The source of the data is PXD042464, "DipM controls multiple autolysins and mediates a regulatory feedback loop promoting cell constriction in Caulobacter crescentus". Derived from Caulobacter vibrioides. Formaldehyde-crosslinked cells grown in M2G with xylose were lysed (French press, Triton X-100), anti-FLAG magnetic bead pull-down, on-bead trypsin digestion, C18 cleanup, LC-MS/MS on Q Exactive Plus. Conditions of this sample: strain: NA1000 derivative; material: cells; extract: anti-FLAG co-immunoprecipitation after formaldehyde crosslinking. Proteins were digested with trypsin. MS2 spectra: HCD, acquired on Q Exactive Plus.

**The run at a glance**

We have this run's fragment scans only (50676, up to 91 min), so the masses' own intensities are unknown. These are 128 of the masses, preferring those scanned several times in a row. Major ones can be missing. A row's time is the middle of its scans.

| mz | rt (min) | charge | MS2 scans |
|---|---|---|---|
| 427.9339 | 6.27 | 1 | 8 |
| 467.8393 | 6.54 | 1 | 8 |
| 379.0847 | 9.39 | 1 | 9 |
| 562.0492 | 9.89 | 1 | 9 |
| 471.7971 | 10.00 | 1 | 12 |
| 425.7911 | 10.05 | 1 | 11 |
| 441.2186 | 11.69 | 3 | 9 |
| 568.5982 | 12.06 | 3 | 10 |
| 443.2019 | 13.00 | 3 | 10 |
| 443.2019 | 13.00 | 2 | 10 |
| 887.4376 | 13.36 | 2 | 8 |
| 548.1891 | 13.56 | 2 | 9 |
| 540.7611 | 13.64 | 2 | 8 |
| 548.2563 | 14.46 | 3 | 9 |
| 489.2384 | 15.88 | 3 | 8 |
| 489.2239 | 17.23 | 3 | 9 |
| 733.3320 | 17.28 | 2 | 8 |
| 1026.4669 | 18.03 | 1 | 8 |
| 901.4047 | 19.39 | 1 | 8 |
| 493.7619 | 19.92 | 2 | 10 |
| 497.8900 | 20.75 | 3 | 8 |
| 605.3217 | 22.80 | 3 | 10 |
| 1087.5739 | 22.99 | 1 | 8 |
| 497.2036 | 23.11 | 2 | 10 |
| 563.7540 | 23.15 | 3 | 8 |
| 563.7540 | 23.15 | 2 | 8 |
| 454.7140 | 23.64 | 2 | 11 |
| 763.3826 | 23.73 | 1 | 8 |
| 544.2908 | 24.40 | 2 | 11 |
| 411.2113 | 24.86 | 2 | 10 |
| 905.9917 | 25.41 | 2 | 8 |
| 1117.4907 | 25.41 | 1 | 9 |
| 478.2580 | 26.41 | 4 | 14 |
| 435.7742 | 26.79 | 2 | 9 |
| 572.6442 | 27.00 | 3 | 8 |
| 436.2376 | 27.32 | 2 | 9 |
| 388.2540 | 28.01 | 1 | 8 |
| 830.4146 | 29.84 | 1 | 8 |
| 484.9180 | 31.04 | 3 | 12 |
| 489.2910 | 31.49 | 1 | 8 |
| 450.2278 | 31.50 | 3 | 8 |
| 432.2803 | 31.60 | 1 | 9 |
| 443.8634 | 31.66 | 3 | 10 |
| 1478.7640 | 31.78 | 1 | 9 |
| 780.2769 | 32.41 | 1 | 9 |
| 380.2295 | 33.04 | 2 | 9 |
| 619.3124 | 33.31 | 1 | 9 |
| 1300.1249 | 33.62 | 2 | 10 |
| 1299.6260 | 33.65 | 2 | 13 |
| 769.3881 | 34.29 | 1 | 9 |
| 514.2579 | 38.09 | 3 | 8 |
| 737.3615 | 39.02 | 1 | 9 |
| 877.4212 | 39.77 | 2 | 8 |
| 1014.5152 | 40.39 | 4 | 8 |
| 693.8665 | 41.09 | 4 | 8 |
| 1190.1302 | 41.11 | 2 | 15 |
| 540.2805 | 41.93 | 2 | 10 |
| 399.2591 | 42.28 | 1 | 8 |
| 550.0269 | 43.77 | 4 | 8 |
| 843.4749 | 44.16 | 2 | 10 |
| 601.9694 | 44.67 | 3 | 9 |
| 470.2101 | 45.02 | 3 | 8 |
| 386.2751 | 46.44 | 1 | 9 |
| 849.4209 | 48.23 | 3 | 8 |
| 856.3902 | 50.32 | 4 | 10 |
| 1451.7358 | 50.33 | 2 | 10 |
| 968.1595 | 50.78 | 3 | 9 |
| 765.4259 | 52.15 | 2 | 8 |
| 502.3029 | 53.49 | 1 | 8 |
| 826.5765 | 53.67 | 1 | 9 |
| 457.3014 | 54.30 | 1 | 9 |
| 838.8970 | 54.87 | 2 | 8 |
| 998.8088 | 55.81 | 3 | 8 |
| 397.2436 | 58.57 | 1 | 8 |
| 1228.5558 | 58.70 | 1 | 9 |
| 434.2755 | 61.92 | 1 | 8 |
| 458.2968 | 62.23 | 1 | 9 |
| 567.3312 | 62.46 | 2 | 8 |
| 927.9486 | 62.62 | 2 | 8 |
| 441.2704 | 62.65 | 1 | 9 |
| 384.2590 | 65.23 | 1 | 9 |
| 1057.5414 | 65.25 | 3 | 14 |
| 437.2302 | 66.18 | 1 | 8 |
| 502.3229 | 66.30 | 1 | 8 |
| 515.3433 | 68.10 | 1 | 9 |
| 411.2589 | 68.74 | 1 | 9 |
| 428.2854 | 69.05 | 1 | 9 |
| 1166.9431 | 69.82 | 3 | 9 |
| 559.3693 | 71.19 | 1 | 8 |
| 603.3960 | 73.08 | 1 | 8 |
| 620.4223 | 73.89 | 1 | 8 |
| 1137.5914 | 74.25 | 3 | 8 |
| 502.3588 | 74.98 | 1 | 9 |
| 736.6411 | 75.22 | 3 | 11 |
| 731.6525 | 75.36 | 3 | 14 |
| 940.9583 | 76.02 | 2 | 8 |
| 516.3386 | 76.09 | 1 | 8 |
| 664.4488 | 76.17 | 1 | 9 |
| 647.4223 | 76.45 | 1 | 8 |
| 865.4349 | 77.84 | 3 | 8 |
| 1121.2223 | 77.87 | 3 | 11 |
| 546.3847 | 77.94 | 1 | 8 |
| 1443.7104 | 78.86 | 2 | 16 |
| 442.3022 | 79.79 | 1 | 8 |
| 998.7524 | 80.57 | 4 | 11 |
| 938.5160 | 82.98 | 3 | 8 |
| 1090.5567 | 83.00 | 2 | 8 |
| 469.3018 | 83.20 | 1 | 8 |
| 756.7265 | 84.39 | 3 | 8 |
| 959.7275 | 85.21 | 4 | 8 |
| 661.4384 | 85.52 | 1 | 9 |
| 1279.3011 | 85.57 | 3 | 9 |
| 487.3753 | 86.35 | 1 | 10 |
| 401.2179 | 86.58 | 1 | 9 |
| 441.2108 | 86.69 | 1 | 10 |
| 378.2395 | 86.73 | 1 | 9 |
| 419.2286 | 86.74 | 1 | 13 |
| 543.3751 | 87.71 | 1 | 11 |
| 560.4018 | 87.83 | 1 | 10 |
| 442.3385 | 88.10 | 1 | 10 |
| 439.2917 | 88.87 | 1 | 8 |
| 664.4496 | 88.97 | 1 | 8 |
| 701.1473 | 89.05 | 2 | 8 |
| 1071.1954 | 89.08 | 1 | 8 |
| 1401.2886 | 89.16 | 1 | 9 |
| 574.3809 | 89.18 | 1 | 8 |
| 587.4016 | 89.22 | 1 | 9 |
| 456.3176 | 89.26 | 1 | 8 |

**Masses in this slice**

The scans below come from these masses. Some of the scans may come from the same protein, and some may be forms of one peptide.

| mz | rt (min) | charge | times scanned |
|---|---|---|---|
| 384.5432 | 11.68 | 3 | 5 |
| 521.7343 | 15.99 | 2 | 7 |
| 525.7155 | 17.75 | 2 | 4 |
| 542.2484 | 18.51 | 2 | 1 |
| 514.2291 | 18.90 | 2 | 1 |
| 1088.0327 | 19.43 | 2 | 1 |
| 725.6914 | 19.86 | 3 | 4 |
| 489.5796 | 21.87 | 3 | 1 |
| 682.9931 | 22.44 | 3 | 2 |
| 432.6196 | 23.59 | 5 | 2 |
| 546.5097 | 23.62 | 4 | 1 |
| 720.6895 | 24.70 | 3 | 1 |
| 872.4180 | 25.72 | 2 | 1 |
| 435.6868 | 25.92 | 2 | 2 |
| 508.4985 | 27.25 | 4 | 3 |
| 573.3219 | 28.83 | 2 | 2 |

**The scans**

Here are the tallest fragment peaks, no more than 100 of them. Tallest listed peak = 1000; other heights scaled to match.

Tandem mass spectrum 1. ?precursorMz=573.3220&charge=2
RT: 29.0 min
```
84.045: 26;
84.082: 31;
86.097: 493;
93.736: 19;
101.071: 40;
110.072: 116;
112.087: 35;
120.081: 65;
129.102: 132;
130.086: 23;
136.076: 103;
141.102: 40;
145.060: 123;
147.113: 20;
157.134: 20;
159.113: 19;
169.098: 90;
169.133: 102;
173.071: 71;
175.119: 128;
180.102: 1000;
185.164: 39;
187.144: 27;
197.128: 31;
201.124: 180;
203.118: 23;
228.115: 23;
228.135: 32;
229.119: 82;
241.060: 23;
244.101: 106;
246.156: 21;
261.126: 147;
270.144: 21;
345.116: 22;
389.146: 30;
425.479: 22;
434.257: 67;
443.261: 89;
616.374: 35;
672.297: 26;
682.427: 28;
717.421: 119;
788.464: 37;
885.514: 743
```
Best candidate: LM[Oxidation]PATASLVAR, probability 99%
Protein: Soluble lytic murein transglycosylase SdpA (sdpA, A0A0H3C7P1)
Ion assignments: 86.097 -> Imm-L/I, 112.087 -> Imm-R-NH3, 141.102 -> int(PA-CO), 169.098 -> int(PA), 175.119 -> y1, 197.128 -> b2-CH4SO, 201.124 -> int(SL), 246.156 -> y2, 261.126 -> b2, 270.144 -> int(PAT), 434.257 -> y9-H2O^2, 443.261 -> y9^2, 616.374 -> y6, 717.421 -> y7, 788.464 -> y8, 885.514 -> y9

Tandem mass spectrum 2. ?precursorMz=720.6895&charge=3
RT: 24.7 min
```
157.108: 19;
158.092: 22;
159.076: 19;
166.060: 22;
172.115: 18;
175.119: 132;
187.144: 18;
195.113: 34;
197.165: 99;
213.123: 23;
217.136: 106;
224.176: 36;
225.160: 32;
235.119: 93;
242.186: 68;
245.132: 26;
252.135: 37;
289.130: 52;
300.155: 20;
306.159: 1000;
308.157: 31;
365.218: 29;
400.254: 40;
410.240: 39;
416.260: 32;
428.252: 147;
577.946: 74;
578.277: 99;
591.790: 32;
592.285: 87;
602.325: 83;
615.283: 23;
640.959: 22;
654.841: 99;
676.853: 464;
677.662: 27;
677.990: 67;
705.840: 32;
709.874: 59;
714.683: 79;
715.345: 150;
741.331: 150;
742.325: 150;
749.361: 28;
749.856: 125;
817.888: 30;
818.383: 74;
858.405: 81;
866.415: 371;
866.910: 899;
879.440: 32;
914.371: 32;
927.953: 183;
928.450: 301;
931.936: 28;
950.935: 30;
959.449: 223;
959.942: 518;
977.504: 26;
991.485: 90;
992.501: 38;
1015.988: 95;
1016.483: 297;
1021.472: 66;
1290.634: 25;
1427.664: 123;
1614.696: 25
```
Best candidate: KLGEPHSIDRLGDASYN[Deamidated]MR, probability 99%
Protein: Soluble lytic murein transglycosylase SdpA (sdpA, A0A0H3C7P1)
Ion assignments: 157.108 -> y1-H2O, 158.092 -> y1-NH3, 159.076 -> int(AS), 175.119 -> y1, 224.176 -> b2-H2O, 225.160 -> b2-NH3, 235.119 -> int(PH), 242.186 -> b2, 289.130 -> y2-NH3, 300.155 -> int(LGE), 306.159 -> y2, 400.254 -> a4, 410.240 -> b4-H2O, 428.252 -> b4, 592.285 -> y10^2, 677.990 -> y18^3, 709.874 -> b13^2, 714.683 -> precursor-H2O^3, 741.331 -> y13-NH3^2, 742.325 -> y6, 749.856 -> y13^2, 818.383 -> y14^2, 858.405 -> y15-NH3^2, 866.910 -> y15^2, 914.371 -> y8, 927.953 -> b17^2, 928.450 -> b17^2 isotope, 950.935 -> y17-H2O^2, 959.942 -> y17^2, 977.504 -> b9, 1016.483 -> y18^2

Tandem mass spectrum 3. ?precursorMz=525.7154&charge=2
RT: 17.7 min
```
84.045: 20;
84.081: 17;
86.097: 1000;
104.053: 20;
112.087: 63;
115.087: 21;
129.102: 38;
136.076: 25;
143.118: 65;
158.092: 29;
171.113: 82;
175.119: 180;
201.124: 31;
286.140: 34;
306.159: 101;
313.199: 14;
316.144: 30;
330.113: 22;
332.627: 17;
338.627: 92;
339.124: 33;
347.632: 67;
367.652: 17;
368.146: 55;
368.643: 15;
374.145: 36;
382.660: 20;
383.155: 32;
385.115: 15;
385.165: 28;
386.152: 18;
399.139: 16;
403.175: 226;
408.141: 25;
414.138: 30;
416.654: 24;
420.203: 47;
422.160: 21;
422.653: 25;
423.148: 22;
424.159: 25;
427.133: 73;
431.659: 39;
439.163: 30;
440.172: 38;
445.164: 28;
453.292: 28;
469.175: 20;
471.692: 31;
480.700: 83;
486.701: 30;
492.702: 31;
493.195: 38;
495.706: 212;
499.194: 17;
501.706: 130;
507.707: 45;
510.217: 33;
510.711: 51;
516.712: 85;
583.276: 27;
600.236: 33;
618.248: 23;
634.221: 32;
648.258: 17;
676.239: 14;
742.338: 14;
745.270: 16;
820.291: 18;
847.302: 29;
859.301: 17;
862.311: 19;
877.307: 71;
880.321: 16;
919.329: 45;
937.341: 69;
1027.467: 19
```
Best candidate: not identified

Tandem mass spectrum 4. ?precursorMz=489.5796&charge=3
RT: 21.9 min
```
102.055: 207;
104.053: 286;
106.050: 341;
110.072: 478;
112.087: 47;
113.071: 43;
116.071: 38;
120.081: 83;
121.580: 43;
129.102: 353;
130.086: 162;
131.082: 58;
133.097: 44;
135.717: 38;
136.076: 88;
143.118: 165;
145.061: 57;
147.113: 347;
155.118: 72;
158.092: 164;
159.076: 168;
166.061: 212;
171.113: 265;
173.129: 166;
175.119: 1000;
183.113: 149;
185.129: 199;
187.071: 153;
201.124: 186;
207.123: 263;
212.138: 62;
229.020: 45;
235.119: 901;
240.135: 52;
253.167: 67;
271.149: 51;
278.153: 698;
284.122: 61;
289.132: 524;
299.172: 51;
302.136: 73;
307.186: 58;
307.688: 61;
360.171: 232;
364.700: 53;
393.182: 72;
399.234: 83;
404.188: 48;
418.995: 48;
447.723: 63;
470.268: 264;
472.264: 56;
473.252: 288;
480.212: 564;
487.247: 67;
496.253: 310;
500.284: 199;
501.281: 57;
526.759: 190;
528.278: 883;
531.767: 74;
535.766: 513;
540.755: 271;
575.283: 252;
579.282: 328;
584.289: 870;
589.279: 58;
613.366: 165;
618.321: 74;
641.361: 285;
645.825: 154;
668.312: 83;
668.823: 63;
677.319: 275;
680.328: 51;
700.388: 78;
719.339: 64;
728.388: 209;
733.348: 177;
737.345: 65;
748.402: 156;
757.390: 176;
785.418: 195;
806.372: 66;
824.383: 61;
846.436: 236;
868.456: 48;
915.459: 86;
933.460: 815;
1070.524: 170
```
Best candidate: LGEPHSIDRLGDAS, probability 99%
Protein: Soluble lytic murein transglycosylase SdpA (sdpA, A0A0H3C7P1)
Ion assignments: 102.055 -> Imm-E, 106.050 -> y1, 110.072 -> Imm-H, 112.087 -> Imm-R-NH3, 143.118 -> a2, 159.076 -> y2-H2O, 171.113 -> b2, 284.122 -> int(GEP), 526.759 -> y10-H2O^2, 535.766 -> y10^2, 575.283 -> y11-H2O^2, 584.289 -> y11^2, 618.321 -> y6, 645.825 -> b12^2, 668.312 -> y13-H2O^2, 677.319 -> y13^2, 733.348 -> y7, 846.436 -> y8, 915.459 -> y9-H2O, 933.460 -> y9, 1070.524 -> y10

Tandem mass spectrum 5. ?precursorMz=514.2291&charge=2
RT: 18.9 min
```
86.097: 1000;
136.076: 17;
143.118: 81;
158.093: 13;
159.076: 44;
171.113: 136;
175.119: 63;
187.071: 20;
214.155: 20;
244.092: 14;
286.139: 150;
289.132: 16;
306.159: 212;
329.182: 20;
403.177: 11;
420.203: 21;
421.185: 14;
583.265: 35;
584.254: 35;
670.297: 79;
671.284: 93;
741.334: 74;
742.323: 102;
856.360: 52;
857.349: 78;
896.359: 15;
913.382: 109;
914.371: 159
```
Compared with scan 2, the neutral mass is about 1132.60 Da lighter. Shared peaks include scan 2's y1, y2, y6 and y8.
Best candidate: LGDASYN[Deamidated]MR, probability 90%
Protein: Soluble lytic murein transglycosylase SdpA (sdpA, A0A0H3C7P1)
Ion assignments: 86.097 -> Imm-L/I, 136.076 -> Imm-Y, 143.118 -> a2, 158.093 -> y1-NH3, 159.076 -> int(AS), 171.113 -> b2, 175.119 -> y1, 187.071 -> int(DA), 244.092 -> int(GDA), 286.139 -> b3, 289.132 -> y2-NH3, 306.159 -> y2, 403.177 -> y3-H2O, 421.185 -> y3, 584.254 -> y4, 671.284 -> y5, 742.323 -> y6, 857.349 -> y7, 896.359 -> y8-H2O, 914.371 -> y8

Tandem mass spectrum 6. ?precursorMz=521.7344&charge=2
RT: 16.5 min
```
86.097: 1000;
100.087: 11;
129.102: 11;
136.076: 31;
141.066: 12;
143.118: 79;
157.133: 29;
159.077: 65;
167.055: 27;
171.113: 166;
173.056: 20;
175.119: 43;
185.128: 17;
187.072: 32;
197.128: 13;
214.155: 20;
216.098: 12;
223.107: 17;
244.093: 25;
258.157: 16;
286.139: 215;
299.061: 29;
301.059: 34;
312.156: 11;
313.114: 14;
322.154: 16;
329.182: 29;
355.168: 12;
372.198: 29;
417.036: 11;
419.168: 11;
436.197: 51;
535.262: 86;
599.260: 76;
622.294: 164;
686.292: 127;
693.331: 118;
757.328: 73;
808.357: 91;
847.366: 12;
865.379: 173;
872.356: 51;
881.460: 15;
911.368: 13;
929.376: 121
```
Relative to scan 5, this peptide measures about 15.01 Da heavier. Shared peaks include that scan's b2, b3 and y1. Moved by the same mass: scan 5's y3 to 436.197, y4 to 599.260, y5 to 686.292, y6 to 757.328, y7 to 872.356.
Best candidate: LGDASYNM[Oxidation]R, probability 99%
Protein: Soluble lytic murein transglycosylase SdpA (sdpA, A0A0H3C7P1)
Ion assignments: 86.097 -> Imm-L/I, 136.076 -> Imm-Y, 141.066 -> int(AS-H2O), 143.118 -> a2, 159.077 -> int(AS), 171.113 -> b2, 173.056 -> int(GD), 175.119 -> y1, 187.072 -> int(DA), 244.093 -> int(GDA), 258.157 -> y2-CH4SO, 286.139 -> b3, 322.154 -> y2, 372.198 -> y3-CH4SO, 419.168 -> y3-NH3, 436.197 -> y3, 535.262 -> y4-CH4SO, 599.260 -> y4, 622.294 -> y5-CH4SO, 686.292 -> y5, 693.331 -> y6-CH4SO, 757.328 -> y6, 808.357 -> y7-CH4SO, 865.379 -> y8-CH4SO, 872.356 -> y7, 911.368 -> y8-H2O, 929.376 -> y8

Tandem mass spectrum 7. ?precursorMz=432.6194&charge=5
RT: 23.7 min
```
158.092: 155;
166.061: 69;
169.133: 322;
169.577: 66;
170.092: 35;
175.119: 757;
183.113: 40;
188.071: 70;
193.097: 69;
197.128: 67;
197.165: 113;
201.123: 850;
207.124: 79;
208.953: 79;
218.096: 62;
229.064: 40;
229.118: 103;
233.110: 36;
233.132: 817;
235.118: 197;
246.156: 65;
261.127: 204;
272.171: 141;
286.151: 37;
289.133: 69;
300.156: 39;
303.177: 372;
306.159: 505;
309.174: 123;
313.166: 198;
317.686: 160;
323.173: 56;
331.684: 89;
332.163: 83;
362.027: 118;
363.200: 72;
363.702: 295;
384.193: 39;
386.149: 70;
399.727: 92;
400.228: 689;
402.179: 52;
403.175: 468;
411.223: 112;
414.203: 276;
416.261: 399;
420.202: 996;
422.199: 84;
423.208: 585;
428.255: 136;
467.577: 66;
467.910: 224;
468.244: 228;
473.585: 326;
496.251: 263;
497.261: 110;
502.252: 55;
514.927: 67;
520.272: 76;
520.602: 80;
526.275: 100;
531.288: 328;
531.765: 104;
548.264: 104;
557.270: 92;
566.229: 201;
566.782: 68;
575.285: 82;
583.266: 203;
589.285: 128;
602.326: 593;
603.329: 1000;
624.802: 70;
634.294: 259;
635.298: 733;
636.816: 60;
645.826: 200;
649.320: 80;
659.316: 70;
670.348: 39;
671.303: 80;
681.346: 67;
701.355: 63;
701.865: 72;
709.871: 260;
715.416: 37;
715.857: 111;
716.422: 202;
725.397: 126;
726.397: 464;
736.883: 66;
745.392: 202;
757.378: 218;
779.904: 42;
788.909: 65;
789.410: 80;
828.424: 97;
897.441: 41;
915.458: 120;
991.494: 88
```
Compared with scan 2, this peptide measures about 0.99 Da lighter. Shared peaks include that scan's b4, b13^2, y1 and y2.
Best candidate: KLGEPHSIDRLGDASYNMR, probability 90%
Protein: Soluble lytic murein transglycosylase SdpA (sdpA, A0A0H3C7P1)
Ion assignments: 158.092 -> y1-NH3, 175.119 -> y1, 289.133 -> y2-NH3, 300.156 -> int(LGE), 306.159 -> y2, 323.173 -> b6-NH3^2, 331.684 -> b6^2, 403.175 -> y3-NH3, 411.223 -> b4-NH3, 420.202 -> y3, 428.255 -> b4, 473.585 -> b13^3, 497.261 -> b14^3, 526.275 -> b15^3, 583.266 -> y4, 701.355 -> b13-NH3^2, 709.871 -> b13^2, 736.883 -> b14-NH3^2, 745.392 -> b14^2, 779.904 -> b15-H2O^2, 788.909 -> b15^2, 789.410 -> b15^2 isotope
Likely co-fragmented peptide: M[Oxidation]LADIGAR, 2+, precursor 431.73. Ions: 246.156 -> y2, 261.127 -> b2, 303.177 -> y3, 332.163 -> b3, 416.261 -> y4, 531.288 -> y5, 602.326 -> y6

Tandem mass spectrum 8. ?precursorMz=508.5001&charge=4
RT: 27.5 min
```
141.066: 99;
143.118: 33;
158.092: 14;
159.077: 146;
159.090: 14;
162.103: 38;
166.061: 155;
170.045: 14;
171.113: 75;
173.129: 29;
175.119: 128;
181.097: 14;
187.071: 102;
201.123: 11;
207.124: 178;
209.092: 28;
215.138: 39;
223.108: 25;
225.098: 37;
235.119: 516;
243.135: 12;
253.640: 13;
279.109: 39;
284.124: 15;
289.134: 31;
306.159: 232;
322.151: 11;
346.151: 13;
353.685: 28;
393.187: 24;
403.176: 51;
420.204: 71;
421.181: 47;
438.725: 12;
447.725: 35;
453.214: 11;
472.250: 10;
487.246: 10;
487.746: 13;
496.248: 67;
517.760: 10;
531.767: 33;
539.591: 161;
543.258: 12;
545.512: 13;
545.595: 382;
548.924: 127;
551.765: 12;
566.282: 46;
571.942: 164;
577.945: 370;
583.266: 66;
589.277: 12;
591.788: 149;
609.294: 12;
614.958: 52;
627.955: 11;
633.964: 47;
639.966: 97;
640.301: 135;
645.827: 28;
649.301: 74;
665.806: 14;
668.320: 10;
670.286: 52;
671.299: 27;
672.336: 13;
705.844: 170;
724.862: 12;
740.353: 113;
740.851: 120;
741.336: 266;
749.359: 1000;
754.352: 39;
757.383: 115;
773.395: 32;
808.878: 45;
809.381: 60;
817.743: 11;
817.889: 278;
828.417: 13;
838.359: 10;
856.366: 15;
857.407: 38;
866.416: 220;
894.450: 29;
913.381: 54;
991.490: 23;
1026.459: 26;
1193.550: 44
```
Against scan 7, this peptide measures about 128.09 Da lighter. The peaks in common include that scan's y1, y2, y3 and y4. Shifted by that mass, divided by the ion's charge: scan 7's b13^2 to 645.827 (b12^2 here), b15^2 to 724.862 (b14^2 here).
Best candidate: LGEPHSIDRLGDASYNMR, probability 99%
Protein: Soluble lytic murein transglycosylase SdpA (sdpA, A0A0H3C7P1)
Ion assignments: 141.066 -> int(AS-H2O), 143.118 -> a2, 158.092 -> y1-NH3, 159.077 -> int(AS), 171.113 -> b2, 173.129 -> int(SI-CO), 175.119 -> y1, 187.071 -> int(GE), 201.123 -> int(SI), 207.124 -> int(PH-CO), 225.098 -> int(HS), 235.119 -> int(PH), 284.124 -> int(GEP), 289.134 -> y2-NH3, 306.159 -> y2, 322.151 -> int(PHS), 403.176 -> y3-NH3, 420.204 -> y3, 421.181 -> int(GEPH), 472.250 -> int(SIDR), 545.595 -> y14^3, 577.945 -> y15^3, 583.266 -> y4, 591.788 -> y10^2, 639.966 -> y17^3, 640.301 -> y11-H2O^2, 645.827 -> b12^2, 649.301 -> y11^2, 672.336 -> b13-H2O^2, 705.844 -> y12^2, 724.862 -> b14^2, 740.353 -> y13-H2O^2, 740.851 -> y13-NH3^2, 741.336 -> y6, 749.359 -> y13^2, 808.878 -> y14-H2O^2, 809.381 -> y14-NH3^2, 817.889 -> y14^2, 838.359 -> y7-H2O, 856.366 -> y7, 857.407 -> y15-H2O^2, 866.416 -> y15^2, 913.381 -> y8, 1026.459 -> y9

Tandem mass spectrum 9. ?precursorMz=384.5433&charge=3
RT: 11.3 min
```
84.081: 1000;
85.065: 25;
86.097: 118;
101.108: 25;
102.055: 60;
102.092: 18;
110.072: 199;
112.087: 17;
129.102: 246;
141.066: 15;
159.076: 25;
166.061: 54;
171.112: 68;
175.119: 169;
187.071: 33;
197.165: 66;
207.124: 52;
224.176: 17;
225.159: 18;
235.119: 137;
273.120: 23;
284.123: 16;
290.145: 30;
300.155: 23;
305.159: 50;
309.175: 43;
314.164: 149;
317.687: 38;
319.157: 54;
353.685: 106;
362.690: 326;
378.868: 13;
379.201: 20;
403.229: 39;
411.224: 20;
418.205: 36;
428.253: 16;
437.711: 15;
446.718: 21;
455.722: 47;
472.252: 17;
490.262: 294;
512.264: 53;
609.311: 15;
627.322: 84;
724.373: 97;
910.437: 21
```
Relative to scan 2, this peptide measures about 1008.44 Da lighter. Recurring here: that scan's b4 and y1. Moved by the same mass, divided by the ion's charge: scan 2's y14^2 to 314.164 (y5^2 here), y15^2 to 362.690 (y6^2 here), y17^2 to 455.722 (y8^2 here), y18^2 to 512.264 (y9^2 here).
Best candidate: KLGEPHSIDR, probability 99%
Protein: Soluble lytic murein transglycosylase SdpA (sdpA, A0A0H3C7P1)
Ion assignments: 84.081 -> Imm-K-NH3, 86.097 -> Imm-L/I, 101.108 -> a1, 102.055 -> Imm-E, 110.072 -> Imm-H, 112.087 -> Imm-R-NH3, 159.076 -> int(GE-CO), 171.112 -> int(LG), 175.119 -> y1, 187.071 -> int(GE), 207.124 -> int(PH-CO), 224.176 -> b2-H2O, 225.159 -> b2-NH3, 235.119 -> int(PH), 273.120 -> y2-NH3, 284.123 -> int(GEP), 290.145 -> y2, 300.155 -> int(LGE), 305.159 -> y5-H2O^2, 314.164 -> y5^2, 353.685 -> y6-H2O^2, 362.690 -> y6^2, 378.868 -> precursor-NH3^3, 403.229 -> y3, 411.224 -> b4-NH3, 418.205 -> y7-H2O^2, 428.253 -> b4, 446.718 -> y8-H2O^2, 455.722 -> y8^2, 472.252 -> y4-H2O, 490.262 -> y4, 512.264 -> y9^2, 609.311 -> y5-H2O, 627.322 -> y5, 724.373 -> y6, 910.437 -> y8

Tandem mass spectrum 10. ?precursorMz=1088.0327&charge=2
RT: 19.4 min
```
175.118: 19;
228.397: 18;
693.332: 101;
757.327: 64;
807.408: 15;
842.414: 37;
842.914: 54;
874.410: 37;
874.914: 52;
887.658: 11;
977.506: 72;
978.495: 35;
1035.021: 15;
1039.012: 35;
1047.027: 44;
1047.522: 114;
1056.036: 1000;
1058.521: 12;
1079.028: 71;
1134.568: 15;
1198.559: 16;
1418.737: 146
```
Against scan 6, this peptide measures about 1132.60 Da heavier. Shared peaks include scan 6's y1 and y6. Moved by the same mass: that scan's b3 to 1418.737 (b13 here).
Best candidate: KLGEPHSIDRLGDASYNM[Oxidation]R, probability 60%
Protein: Soluble lytic murein transglycosylase SdpA (sdpA, A0A0H3C7P1), if the peptide is right
Ion assignments: 175.118 -> y1, 693.332 -> y6-CH4SO, 757.327 -> y6, 842.414 -> y15-CH4SO^2, 842.914 -> y15-CH4SO^2 isotope, 874.410 -> y15^2, 874.914 -> y15^2 isotope, 977.506 -> b9, 1056.036 -> precursor-CH4SO^2, 1079.028 -> precursor-H2O^2, 1134.568 -> y10-CH4SO, 1198.559 -> y10, 1418.737 -> b13

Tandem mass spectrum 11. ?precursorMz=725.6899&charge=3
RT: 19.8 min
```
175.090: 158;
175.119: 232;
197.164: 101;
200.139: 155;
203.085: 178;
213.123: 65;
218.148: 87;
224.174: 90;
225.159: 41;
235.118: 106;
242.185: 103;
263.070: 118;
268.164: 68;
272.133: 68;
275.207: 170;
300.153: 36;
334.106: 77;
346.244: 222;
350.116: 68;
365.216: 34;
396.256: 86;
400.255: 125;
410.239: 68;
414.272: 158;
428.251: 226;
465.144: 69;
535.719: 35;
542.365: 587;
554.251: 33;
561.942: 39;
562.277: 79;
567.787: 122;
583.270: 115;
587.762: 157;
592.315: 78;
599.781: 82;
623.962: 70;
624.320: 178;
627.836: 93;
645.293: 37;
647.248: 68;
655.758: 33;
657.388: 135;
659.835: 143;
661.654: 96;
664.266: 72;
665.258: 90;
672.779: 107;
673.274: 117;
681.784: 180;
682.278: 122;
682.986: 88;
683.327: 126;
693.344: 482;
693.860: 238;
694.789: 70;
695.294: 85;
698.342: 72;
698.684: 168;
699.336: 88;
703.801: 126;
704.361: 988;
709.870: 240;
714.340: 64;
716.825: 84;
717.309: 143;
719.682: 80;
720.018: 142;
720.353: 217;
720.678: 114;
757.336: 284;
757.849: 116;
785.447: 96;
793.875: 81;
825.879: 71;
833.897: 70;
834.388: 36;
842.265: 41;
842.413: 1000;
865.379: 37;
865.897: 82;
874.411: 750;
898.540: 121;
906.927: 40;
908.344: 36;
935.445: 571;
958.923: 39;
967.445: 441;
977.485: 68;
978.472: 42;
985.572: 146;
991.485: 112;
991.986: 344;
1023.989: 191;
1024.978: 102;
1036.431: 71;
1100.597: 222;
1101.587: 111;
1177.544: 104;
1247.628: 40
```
Against scan 7, the neutral mass is about 15.99 Da heavier. Shared peaks include that scan's b4, b13^2 and y1.
Best candidate: KLGEPHSIDRLGDASYNM[Oxidation]R, probability 90%
Protein: Soluble lytic murein transglycosylase SdpA (sdpA, A0A0H3C7P1)
Ion assignments: 175.119 -> y1, 224.174 -> b2-H2O, 225.159 -> b2-NH3, 242.185 -> b2, 300.153 -> int(LGE), 400.255 -> a4, 410.239 -> b4-H2O, 428.251 -> b4, 567.787 -> y10-CH4SO^2, 599.781 -> y10^2, 704.361 -> precursor-CH4SO^3, 709.870 -> b13^2, 719.682 -> precursor-H2O^3, 720.018 -> precursor-NH3^3, 720.353 -> precursor-NH3^3 isotope, 757.336 -> y6, 825.879 -> y14^2, 842.413 -> y15-CH4SO^2, 865.379 -> y8-CH4SO, 865.897 -> y15-NH3^2, 874.411 -> y15^2, 935.445 -> y17-CH4SO^2, 958.923 -> y17-NH3^2, 967.445 -> y17^2, 991.986 -> b18-H2O^2, 1023.989 -> y18^2
Likely co-fragmented peptide: MAM[Oxidation]DSLQDPVAKK, 2+, precursor 725.36. Ions: 203.085 -> b2, 275.207 -> y2, 346.244 -> y3, 465.144 -> b4, 542.365 -> y5, 657.388 -> y6, 665.258 -> b6, 785.447 -> y7, 898.540 -> y8, 908.344 -> b8, 985.572 -> y9, 1100.597 -> y10, 1247.628 -> y11

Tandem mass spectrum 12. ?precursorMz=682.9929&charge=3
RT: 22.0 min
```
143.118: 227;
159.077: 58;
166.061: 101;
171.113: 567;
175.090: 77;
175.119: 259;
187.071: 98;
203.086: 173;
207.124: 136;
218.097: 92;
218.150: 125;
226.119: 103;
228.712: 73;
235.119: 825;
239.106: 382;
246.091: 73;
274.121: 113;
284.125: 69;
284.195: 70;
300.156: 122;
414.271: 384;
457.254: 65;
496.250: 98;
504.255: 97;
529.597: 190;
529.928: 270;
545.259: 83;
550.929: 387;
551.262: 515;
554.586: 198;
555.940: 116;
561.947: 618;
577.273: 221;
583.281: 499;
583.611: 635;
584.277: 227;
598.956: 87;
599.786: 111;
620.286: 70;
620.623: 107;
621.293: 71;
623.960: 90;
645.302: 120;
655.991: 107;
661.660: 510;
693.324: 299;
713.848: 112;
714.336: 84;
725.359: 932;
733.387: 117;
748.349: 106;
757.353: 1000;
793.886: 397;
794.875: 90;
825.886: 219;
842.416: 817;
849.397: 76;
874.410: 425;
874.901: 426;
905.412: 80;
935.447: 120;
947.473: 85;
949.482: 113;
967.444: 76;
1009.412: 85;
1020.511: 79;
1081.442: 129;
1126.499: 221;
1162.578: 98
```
Compared with scan 8, the neutral mass is about 15.99 Da heavier. Shared peaks include that scan's b2 and y1. Shifted by that mass, divided by the ion's charge: that scan's y10^2 to 599.786, y12^2 to 713.848, y13^2 to 757.353, y14^2 to 825.886, y15^2 to 874.410.
Best candidate: LGEPHSIDRLGDASYNM[Oxidation]R, probability 90%
Protein: Soluble lytic murein transglycosylase SdpA (sdpA, A0A0H3C7P1)
Ion assignments: 143.118 -> a2, 171.113 -> b2, 175.119 -> y1, 284.125 -> int(GEP), 300.156 -> b3, 583.281 -> y15^3, 583.611 -> y15^3 isotope, 599.786 -> y10^2, 621.293 -> b6, 645.302 -> y17^3, 661.660 -> precursor-CH4SO^3, 713.848 -> y12^2, 725.359 -> y13-CH4SO^2, 748.349 -> y13-H2O^2, 757.353 -> y13^2, 793.886 -> y14-CH4SO^2, 825.886 -> y14^2, 842.416 -> y15-CH4SO^2, 874.410 -> y15^2, 935.447 -> y17-CH4SO^2, 967.444 -> y17^2

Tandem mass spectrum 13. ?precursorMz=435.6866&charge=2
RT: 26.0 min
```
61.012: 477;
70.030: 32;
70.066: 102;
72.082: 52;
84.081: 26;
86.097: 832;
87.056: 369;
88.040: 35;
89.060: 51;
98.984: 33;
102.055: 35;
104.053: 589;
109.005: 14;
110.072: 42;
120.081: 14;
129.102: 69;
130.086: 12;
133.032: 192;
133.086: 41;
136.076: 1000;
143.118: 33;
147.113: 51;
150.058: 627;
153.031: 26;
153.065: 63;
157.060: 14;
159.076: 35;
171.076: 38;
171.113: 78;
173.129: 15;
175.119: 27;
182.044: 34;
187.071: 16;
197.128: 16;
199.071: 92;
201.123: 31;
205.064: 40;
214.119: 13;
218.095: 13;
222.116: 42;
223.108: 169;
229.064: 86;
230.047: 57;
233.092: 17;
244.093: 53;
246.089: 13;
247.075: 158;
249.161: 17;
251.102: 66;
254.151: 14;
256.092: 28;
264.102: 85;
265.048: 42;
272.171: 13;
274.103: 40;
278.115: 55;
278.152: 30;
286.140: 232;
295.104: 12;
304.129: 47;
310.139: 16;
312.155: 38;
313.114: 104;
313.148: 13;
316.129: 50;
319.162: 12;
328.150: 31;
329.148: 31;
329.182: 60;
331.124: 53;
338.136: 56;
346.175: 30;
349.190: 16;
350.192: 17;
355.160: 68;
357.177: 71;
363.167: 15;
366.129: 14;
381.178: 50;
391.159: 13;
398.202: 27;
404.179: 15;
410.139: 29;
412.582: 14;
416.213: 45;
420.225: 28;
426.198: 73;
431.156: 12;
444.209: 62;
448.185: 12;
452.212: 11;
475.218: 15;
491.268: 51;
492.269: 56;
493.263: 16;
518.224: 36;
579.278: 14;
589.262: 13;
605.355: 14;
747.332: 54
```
Relative to scan 5, this peptide measures about 157.09 Da lighter. Recurring here: scan 5's b2 and b3. Shifted by that mass: that scan's y3 to 264.102 (y2 here).
Best candidate: LGDASYNM, probability 99%
Protein: Soluble lytic murein transglycosylase SdpA (sdpA, A0A0H3C7P1)
Ion assignments: 86.097 -> Imm-L/I, 87.056 -> Imm-N, 88.040 -> Imm-D, 104.053 -> Imm-M, 136.076 -> Imm-Y, 143.118 -> a2, 150.058 -> y1, 159.076 -> int(AS), 171.113 -> b2, 187.071 -> int(DA), 223.108 -> int(SY-CO), 233.092 -> int(SY-H2O), 244.093 -> int(GDA), 246.089 -> y2-H2O, 247.075 -> y2-NH3, 251.102 -> int(SY), 256.092 -> int(DAS-H2O), 264.102 -> y2, 274.103 -> int(DAS), 278.115 -> int(YN), 286.140 -> b3, 329.182 -> a4, 331.124 -> int(GDAS), 357.177 -> b4, 410.139 -> y3-NH3, 416.213 -> a5, 426.198 -> b5-H2O, 444.209 -> b5, 589.262 -> b6-H2O

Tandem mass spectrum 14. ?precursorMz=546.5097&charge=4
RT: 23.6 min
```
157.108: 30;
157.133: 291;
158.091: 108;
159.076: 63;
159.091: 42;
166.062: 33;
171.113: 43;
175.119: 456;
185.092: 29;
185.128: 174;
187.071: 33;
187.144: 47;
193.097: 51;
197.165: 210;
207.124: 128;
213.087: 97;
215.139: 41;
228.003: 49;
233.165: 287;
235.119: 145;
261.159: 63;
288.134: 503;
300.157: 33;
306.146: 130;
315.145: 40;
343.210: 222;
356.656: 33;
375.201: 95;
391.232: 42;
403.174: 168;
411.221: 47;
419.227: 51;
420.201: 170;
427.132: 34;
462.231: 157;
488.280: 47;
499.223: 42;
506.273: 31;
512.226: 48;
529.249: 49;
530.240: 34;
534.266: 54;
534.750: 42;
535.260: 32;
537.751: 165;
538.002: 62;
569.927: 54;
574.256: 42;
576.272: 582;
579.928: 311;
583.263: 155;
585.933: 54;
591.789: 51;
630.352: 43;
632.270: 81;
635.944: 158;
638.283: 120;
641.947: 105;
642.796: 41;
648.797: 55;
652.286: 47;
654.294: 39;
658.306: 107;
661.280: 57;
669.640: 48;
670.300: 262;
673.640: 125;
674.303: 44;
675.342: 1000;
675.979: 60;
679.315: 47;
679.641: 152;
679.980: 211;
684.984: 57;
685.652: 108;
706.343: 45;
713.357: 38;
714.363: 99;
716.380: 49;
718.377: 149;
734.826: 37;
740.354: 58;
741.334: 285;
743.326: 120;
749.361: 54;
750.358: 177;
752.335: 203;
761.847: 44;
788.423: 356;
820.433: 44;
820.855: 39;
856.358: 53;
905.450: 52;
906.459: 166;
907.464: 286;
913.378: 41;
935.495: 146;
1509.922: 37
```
Against scan 7, this peptide measures about 23.95 Da heavier. Recurring here: scan 7's y1, y3 and y4. Shifted by that mass, divided by the ion's charge: that scan's b15^3 to 534.266.
Best candidate: KLGEPHSIDRLGDASYNMR, carrying an aluminium ion in place of three protons (+23.958 Da) at an undetermined site, probability 90%
Protein: Soluble lytic murein transglycosylase SdpA (sdpA, A0A0H3C7P1)
Ion assignments: 157.108 -> y1-H2O, 158.091 -> y1-NH3, 175.119 -> y1, 300.157 -> int(LGE), 375.201 -> b7^2, 403.174 -> y3-NH3, 411.221 -> b4-NH3, 420.201 -> y3, 534.266 -> b15^3, 583.263 -> y4, 585.933 -> y15^3, 591.789 -> y10^2, 652.286 -> y5-H2O, 661.280 -> y11^2, 670.300 -> y5, 685.652 -> y18^3, 741.334 -> y6, 752.335 -> y13-H2O^2, 820.855 -> y14-H2O^2, 856.358 -> y7, 913.378 -> y8

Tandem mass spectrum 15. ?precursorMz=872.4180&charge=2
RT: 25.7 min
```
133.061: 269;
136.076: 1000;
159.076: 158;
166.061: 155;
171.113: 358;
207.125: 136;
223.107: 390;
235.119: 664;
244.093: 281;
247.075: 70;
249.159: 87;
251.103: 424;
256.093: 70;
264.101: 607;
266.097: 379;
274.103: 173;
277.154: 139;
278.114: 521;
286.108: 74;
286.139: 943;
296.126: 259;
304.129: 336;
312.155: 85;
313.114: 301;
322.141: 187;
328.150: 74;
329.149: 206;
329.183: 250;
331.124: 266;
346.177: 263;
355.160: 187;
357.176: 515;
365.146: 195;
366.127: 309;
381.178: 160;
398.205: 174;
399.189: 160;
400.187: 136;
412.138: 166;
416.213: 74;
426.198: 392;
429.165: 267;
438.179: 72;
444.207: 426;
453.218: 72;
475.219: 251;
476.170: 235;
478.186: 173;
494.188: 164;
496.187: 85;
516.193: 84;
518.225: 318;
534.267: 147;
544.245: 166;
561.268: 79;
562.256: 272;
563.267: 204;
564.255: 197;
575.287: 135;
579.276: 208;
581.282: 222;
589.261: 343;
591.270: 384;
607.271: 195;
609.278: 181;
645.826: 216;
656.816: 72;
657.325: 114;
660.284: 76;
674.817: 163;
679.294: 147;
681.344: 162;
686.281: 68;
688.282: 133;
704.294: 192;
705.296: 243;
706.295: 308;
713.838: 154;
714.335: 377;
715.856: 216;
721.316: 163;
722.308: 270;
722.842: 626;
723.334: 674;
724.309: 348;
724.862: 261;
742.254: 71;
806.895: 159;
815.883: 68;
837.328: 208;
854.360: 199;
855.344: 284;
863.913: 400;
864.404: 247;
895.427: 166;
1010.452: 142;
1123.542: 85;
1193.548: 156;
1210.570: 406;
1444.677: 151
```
Compared with scan 4, the neutral mass is about 277.10 Da heavier. The peaks in common include that scan's b2 and b12^2. Shifted by that mass, divided by the ion's charge: that scan's y6 to 895.427 (y8 here), y7 to 1010.452 (y9 here), y8 to 1123.542 (y10 here), y9 to 1210.570 (y11 here), y11^2 to 722.842 (y13^2 here).
Best candidate: LGEPHSIDRLGDASYN, probability 99%
Protein: Soluble lytic murein transglycosylase SdpA (sdpA, A0A0H3C7P1)
Ion assignments: 133.061 -> y1, 136.076 -> Imm-Y, 171.113 -> b2, 244.093 -> int(GDA), 256.093 -> int(DAS-H2O), 274.103 -> int(DAS), 278.114 -> y2-H2O, 286.139 -> int(LGD), 296.126 -> y2, 304.129 -> int(ASY-H2O), 322.141 -> int(ASY), 331.124 -> int(GDAS), 357.176 -> int(LGDA), 365.146 -> y3-H2O, 366.127 -> y3-NH3, 534.267 -> b5, 645.826 -> b12^2, 681.344 -> b13^2, 713.838 -> y13-H2O^2, 714.335 -> y13-NH3^2, 715.856 -> b14-H2O^2, 721.316 -> y7-H2O, 722.308 -> y7-NH3, 722.842 -> y13^2, 724.862 -> b14^2, 815.883 -> y15^2, 863.913 -> precursor-NH3^2, 895.427 -> y8, 1010.452 -> y9, 1123.542 -> y10, 1193.548 -> y11-NH3, 1210.570 -> y11, 1444.677 -> y13

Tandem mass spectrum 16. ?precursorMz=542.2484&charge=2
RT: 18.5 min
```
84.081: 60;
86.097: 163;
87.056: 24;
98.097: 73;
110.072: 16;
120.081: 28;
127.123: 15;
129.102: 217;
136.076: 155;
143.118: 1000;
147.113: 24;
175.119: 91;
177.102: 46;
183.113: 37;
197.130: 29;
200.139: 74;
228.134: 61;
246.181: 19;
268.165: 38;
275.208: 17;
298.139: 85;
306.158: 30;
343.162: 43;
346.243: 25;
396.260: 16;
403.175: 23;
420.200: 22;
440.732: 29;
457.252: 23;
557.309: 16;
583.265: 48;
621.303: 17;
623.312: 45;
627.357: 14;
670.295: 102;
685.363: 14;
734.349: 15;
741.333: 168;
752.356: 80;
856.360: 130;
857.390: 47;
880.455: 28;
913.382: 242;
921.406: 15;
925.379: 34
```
Relative to scan 5, the neutral mass is about 56.04 Da heavier. Recurring here: that scan's y1 and y2. Moved by the same mass: that scan's y7 to 913.382 (y8 here).
Best candidate: [Carbamidomethyl]-LGDASYNMR, probability 85%
Protein: Soluble lytic murein transglycosylase SdpA (sdpA, A0A0H3C7P1)
Ion assignments: 86.097 -> Imm-L/I, 87.056 -> Imm-N, 136.076 -> Imm-Y, 143.118 -> a1, 175.119 -> y1, 200.139 -> a2, 228.134 -> b2, 306.158 -> y2, 343.162 -> b3, 403.175 -> y3-NH3, 420.200 -> y3, 583.265 -> y4, 670.295 -> y5, 741.333 -> y6, 856.360 -> y7, 913.382 -> y8

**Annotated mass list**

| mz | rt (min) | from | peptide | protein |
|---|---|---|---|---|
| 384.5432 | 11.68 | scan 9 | KLGEPHSIDR | sdpA |
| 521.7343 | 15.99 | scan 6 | LGDASYNM[Oxidation]R | sdpA |
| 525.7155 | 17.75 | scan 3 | unknown | - |
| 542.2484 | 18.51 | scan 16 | [Carbamidomethyl]-LGDASYNMR | sdpA |
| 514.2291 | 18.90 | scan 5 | LGDASYN[Deamidated]MR | sdpA |
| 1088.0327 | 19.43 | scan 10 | KLGEPHSIDRLGDASYNM[Oxidation]R (uncertain) | sdpA, if the peptide is right |
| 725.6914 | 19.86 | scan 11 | KLGEPHSIDRLGDASYNM[Oxidation]R | sdpA |
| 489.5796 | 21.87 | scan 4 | LGEPHSIDRLGDAS | sdpA |
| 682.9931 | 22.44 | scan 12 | LGEPHSIDRLGDASYNM[Oxidation]R | sdpA |
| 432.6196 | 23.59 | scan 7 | KLGEPHSIDRLGDASYNMR | sdpA |
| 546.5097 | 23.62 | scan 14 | KLGEPHSIDRLGDASYNMR and an aluminium ion in place of three protons (+23.958 Da), position not fixed by the fragments | sdpA |
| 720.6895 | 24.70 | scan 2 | KLGEPHSIDRLGDASYN[Deamidated]MR | sdpA |
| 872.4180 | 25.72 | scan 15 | LGEPHSIDRLGDASYN | sdpA |
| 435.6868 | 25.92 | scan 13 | LGDASYNM | sdpA |
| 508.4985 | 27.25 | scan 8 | LGEPHSIDRLGDASYNMR | sdpA |
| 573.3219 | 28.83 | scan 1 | LM[Oxidation]PATASLVAR | sdpA |

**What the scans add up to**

- Scans 1, 2, 4, 5, 6, 7, 8, 9, 11, 12, 13, 14, 15 and 16: 8 peptides of Soluble lytic murein transglycosylase SdpA (sdpA, A0A0H3C7P1). These scans cover residues 558-587 of its 699 residues. Scan 10 may belong here too.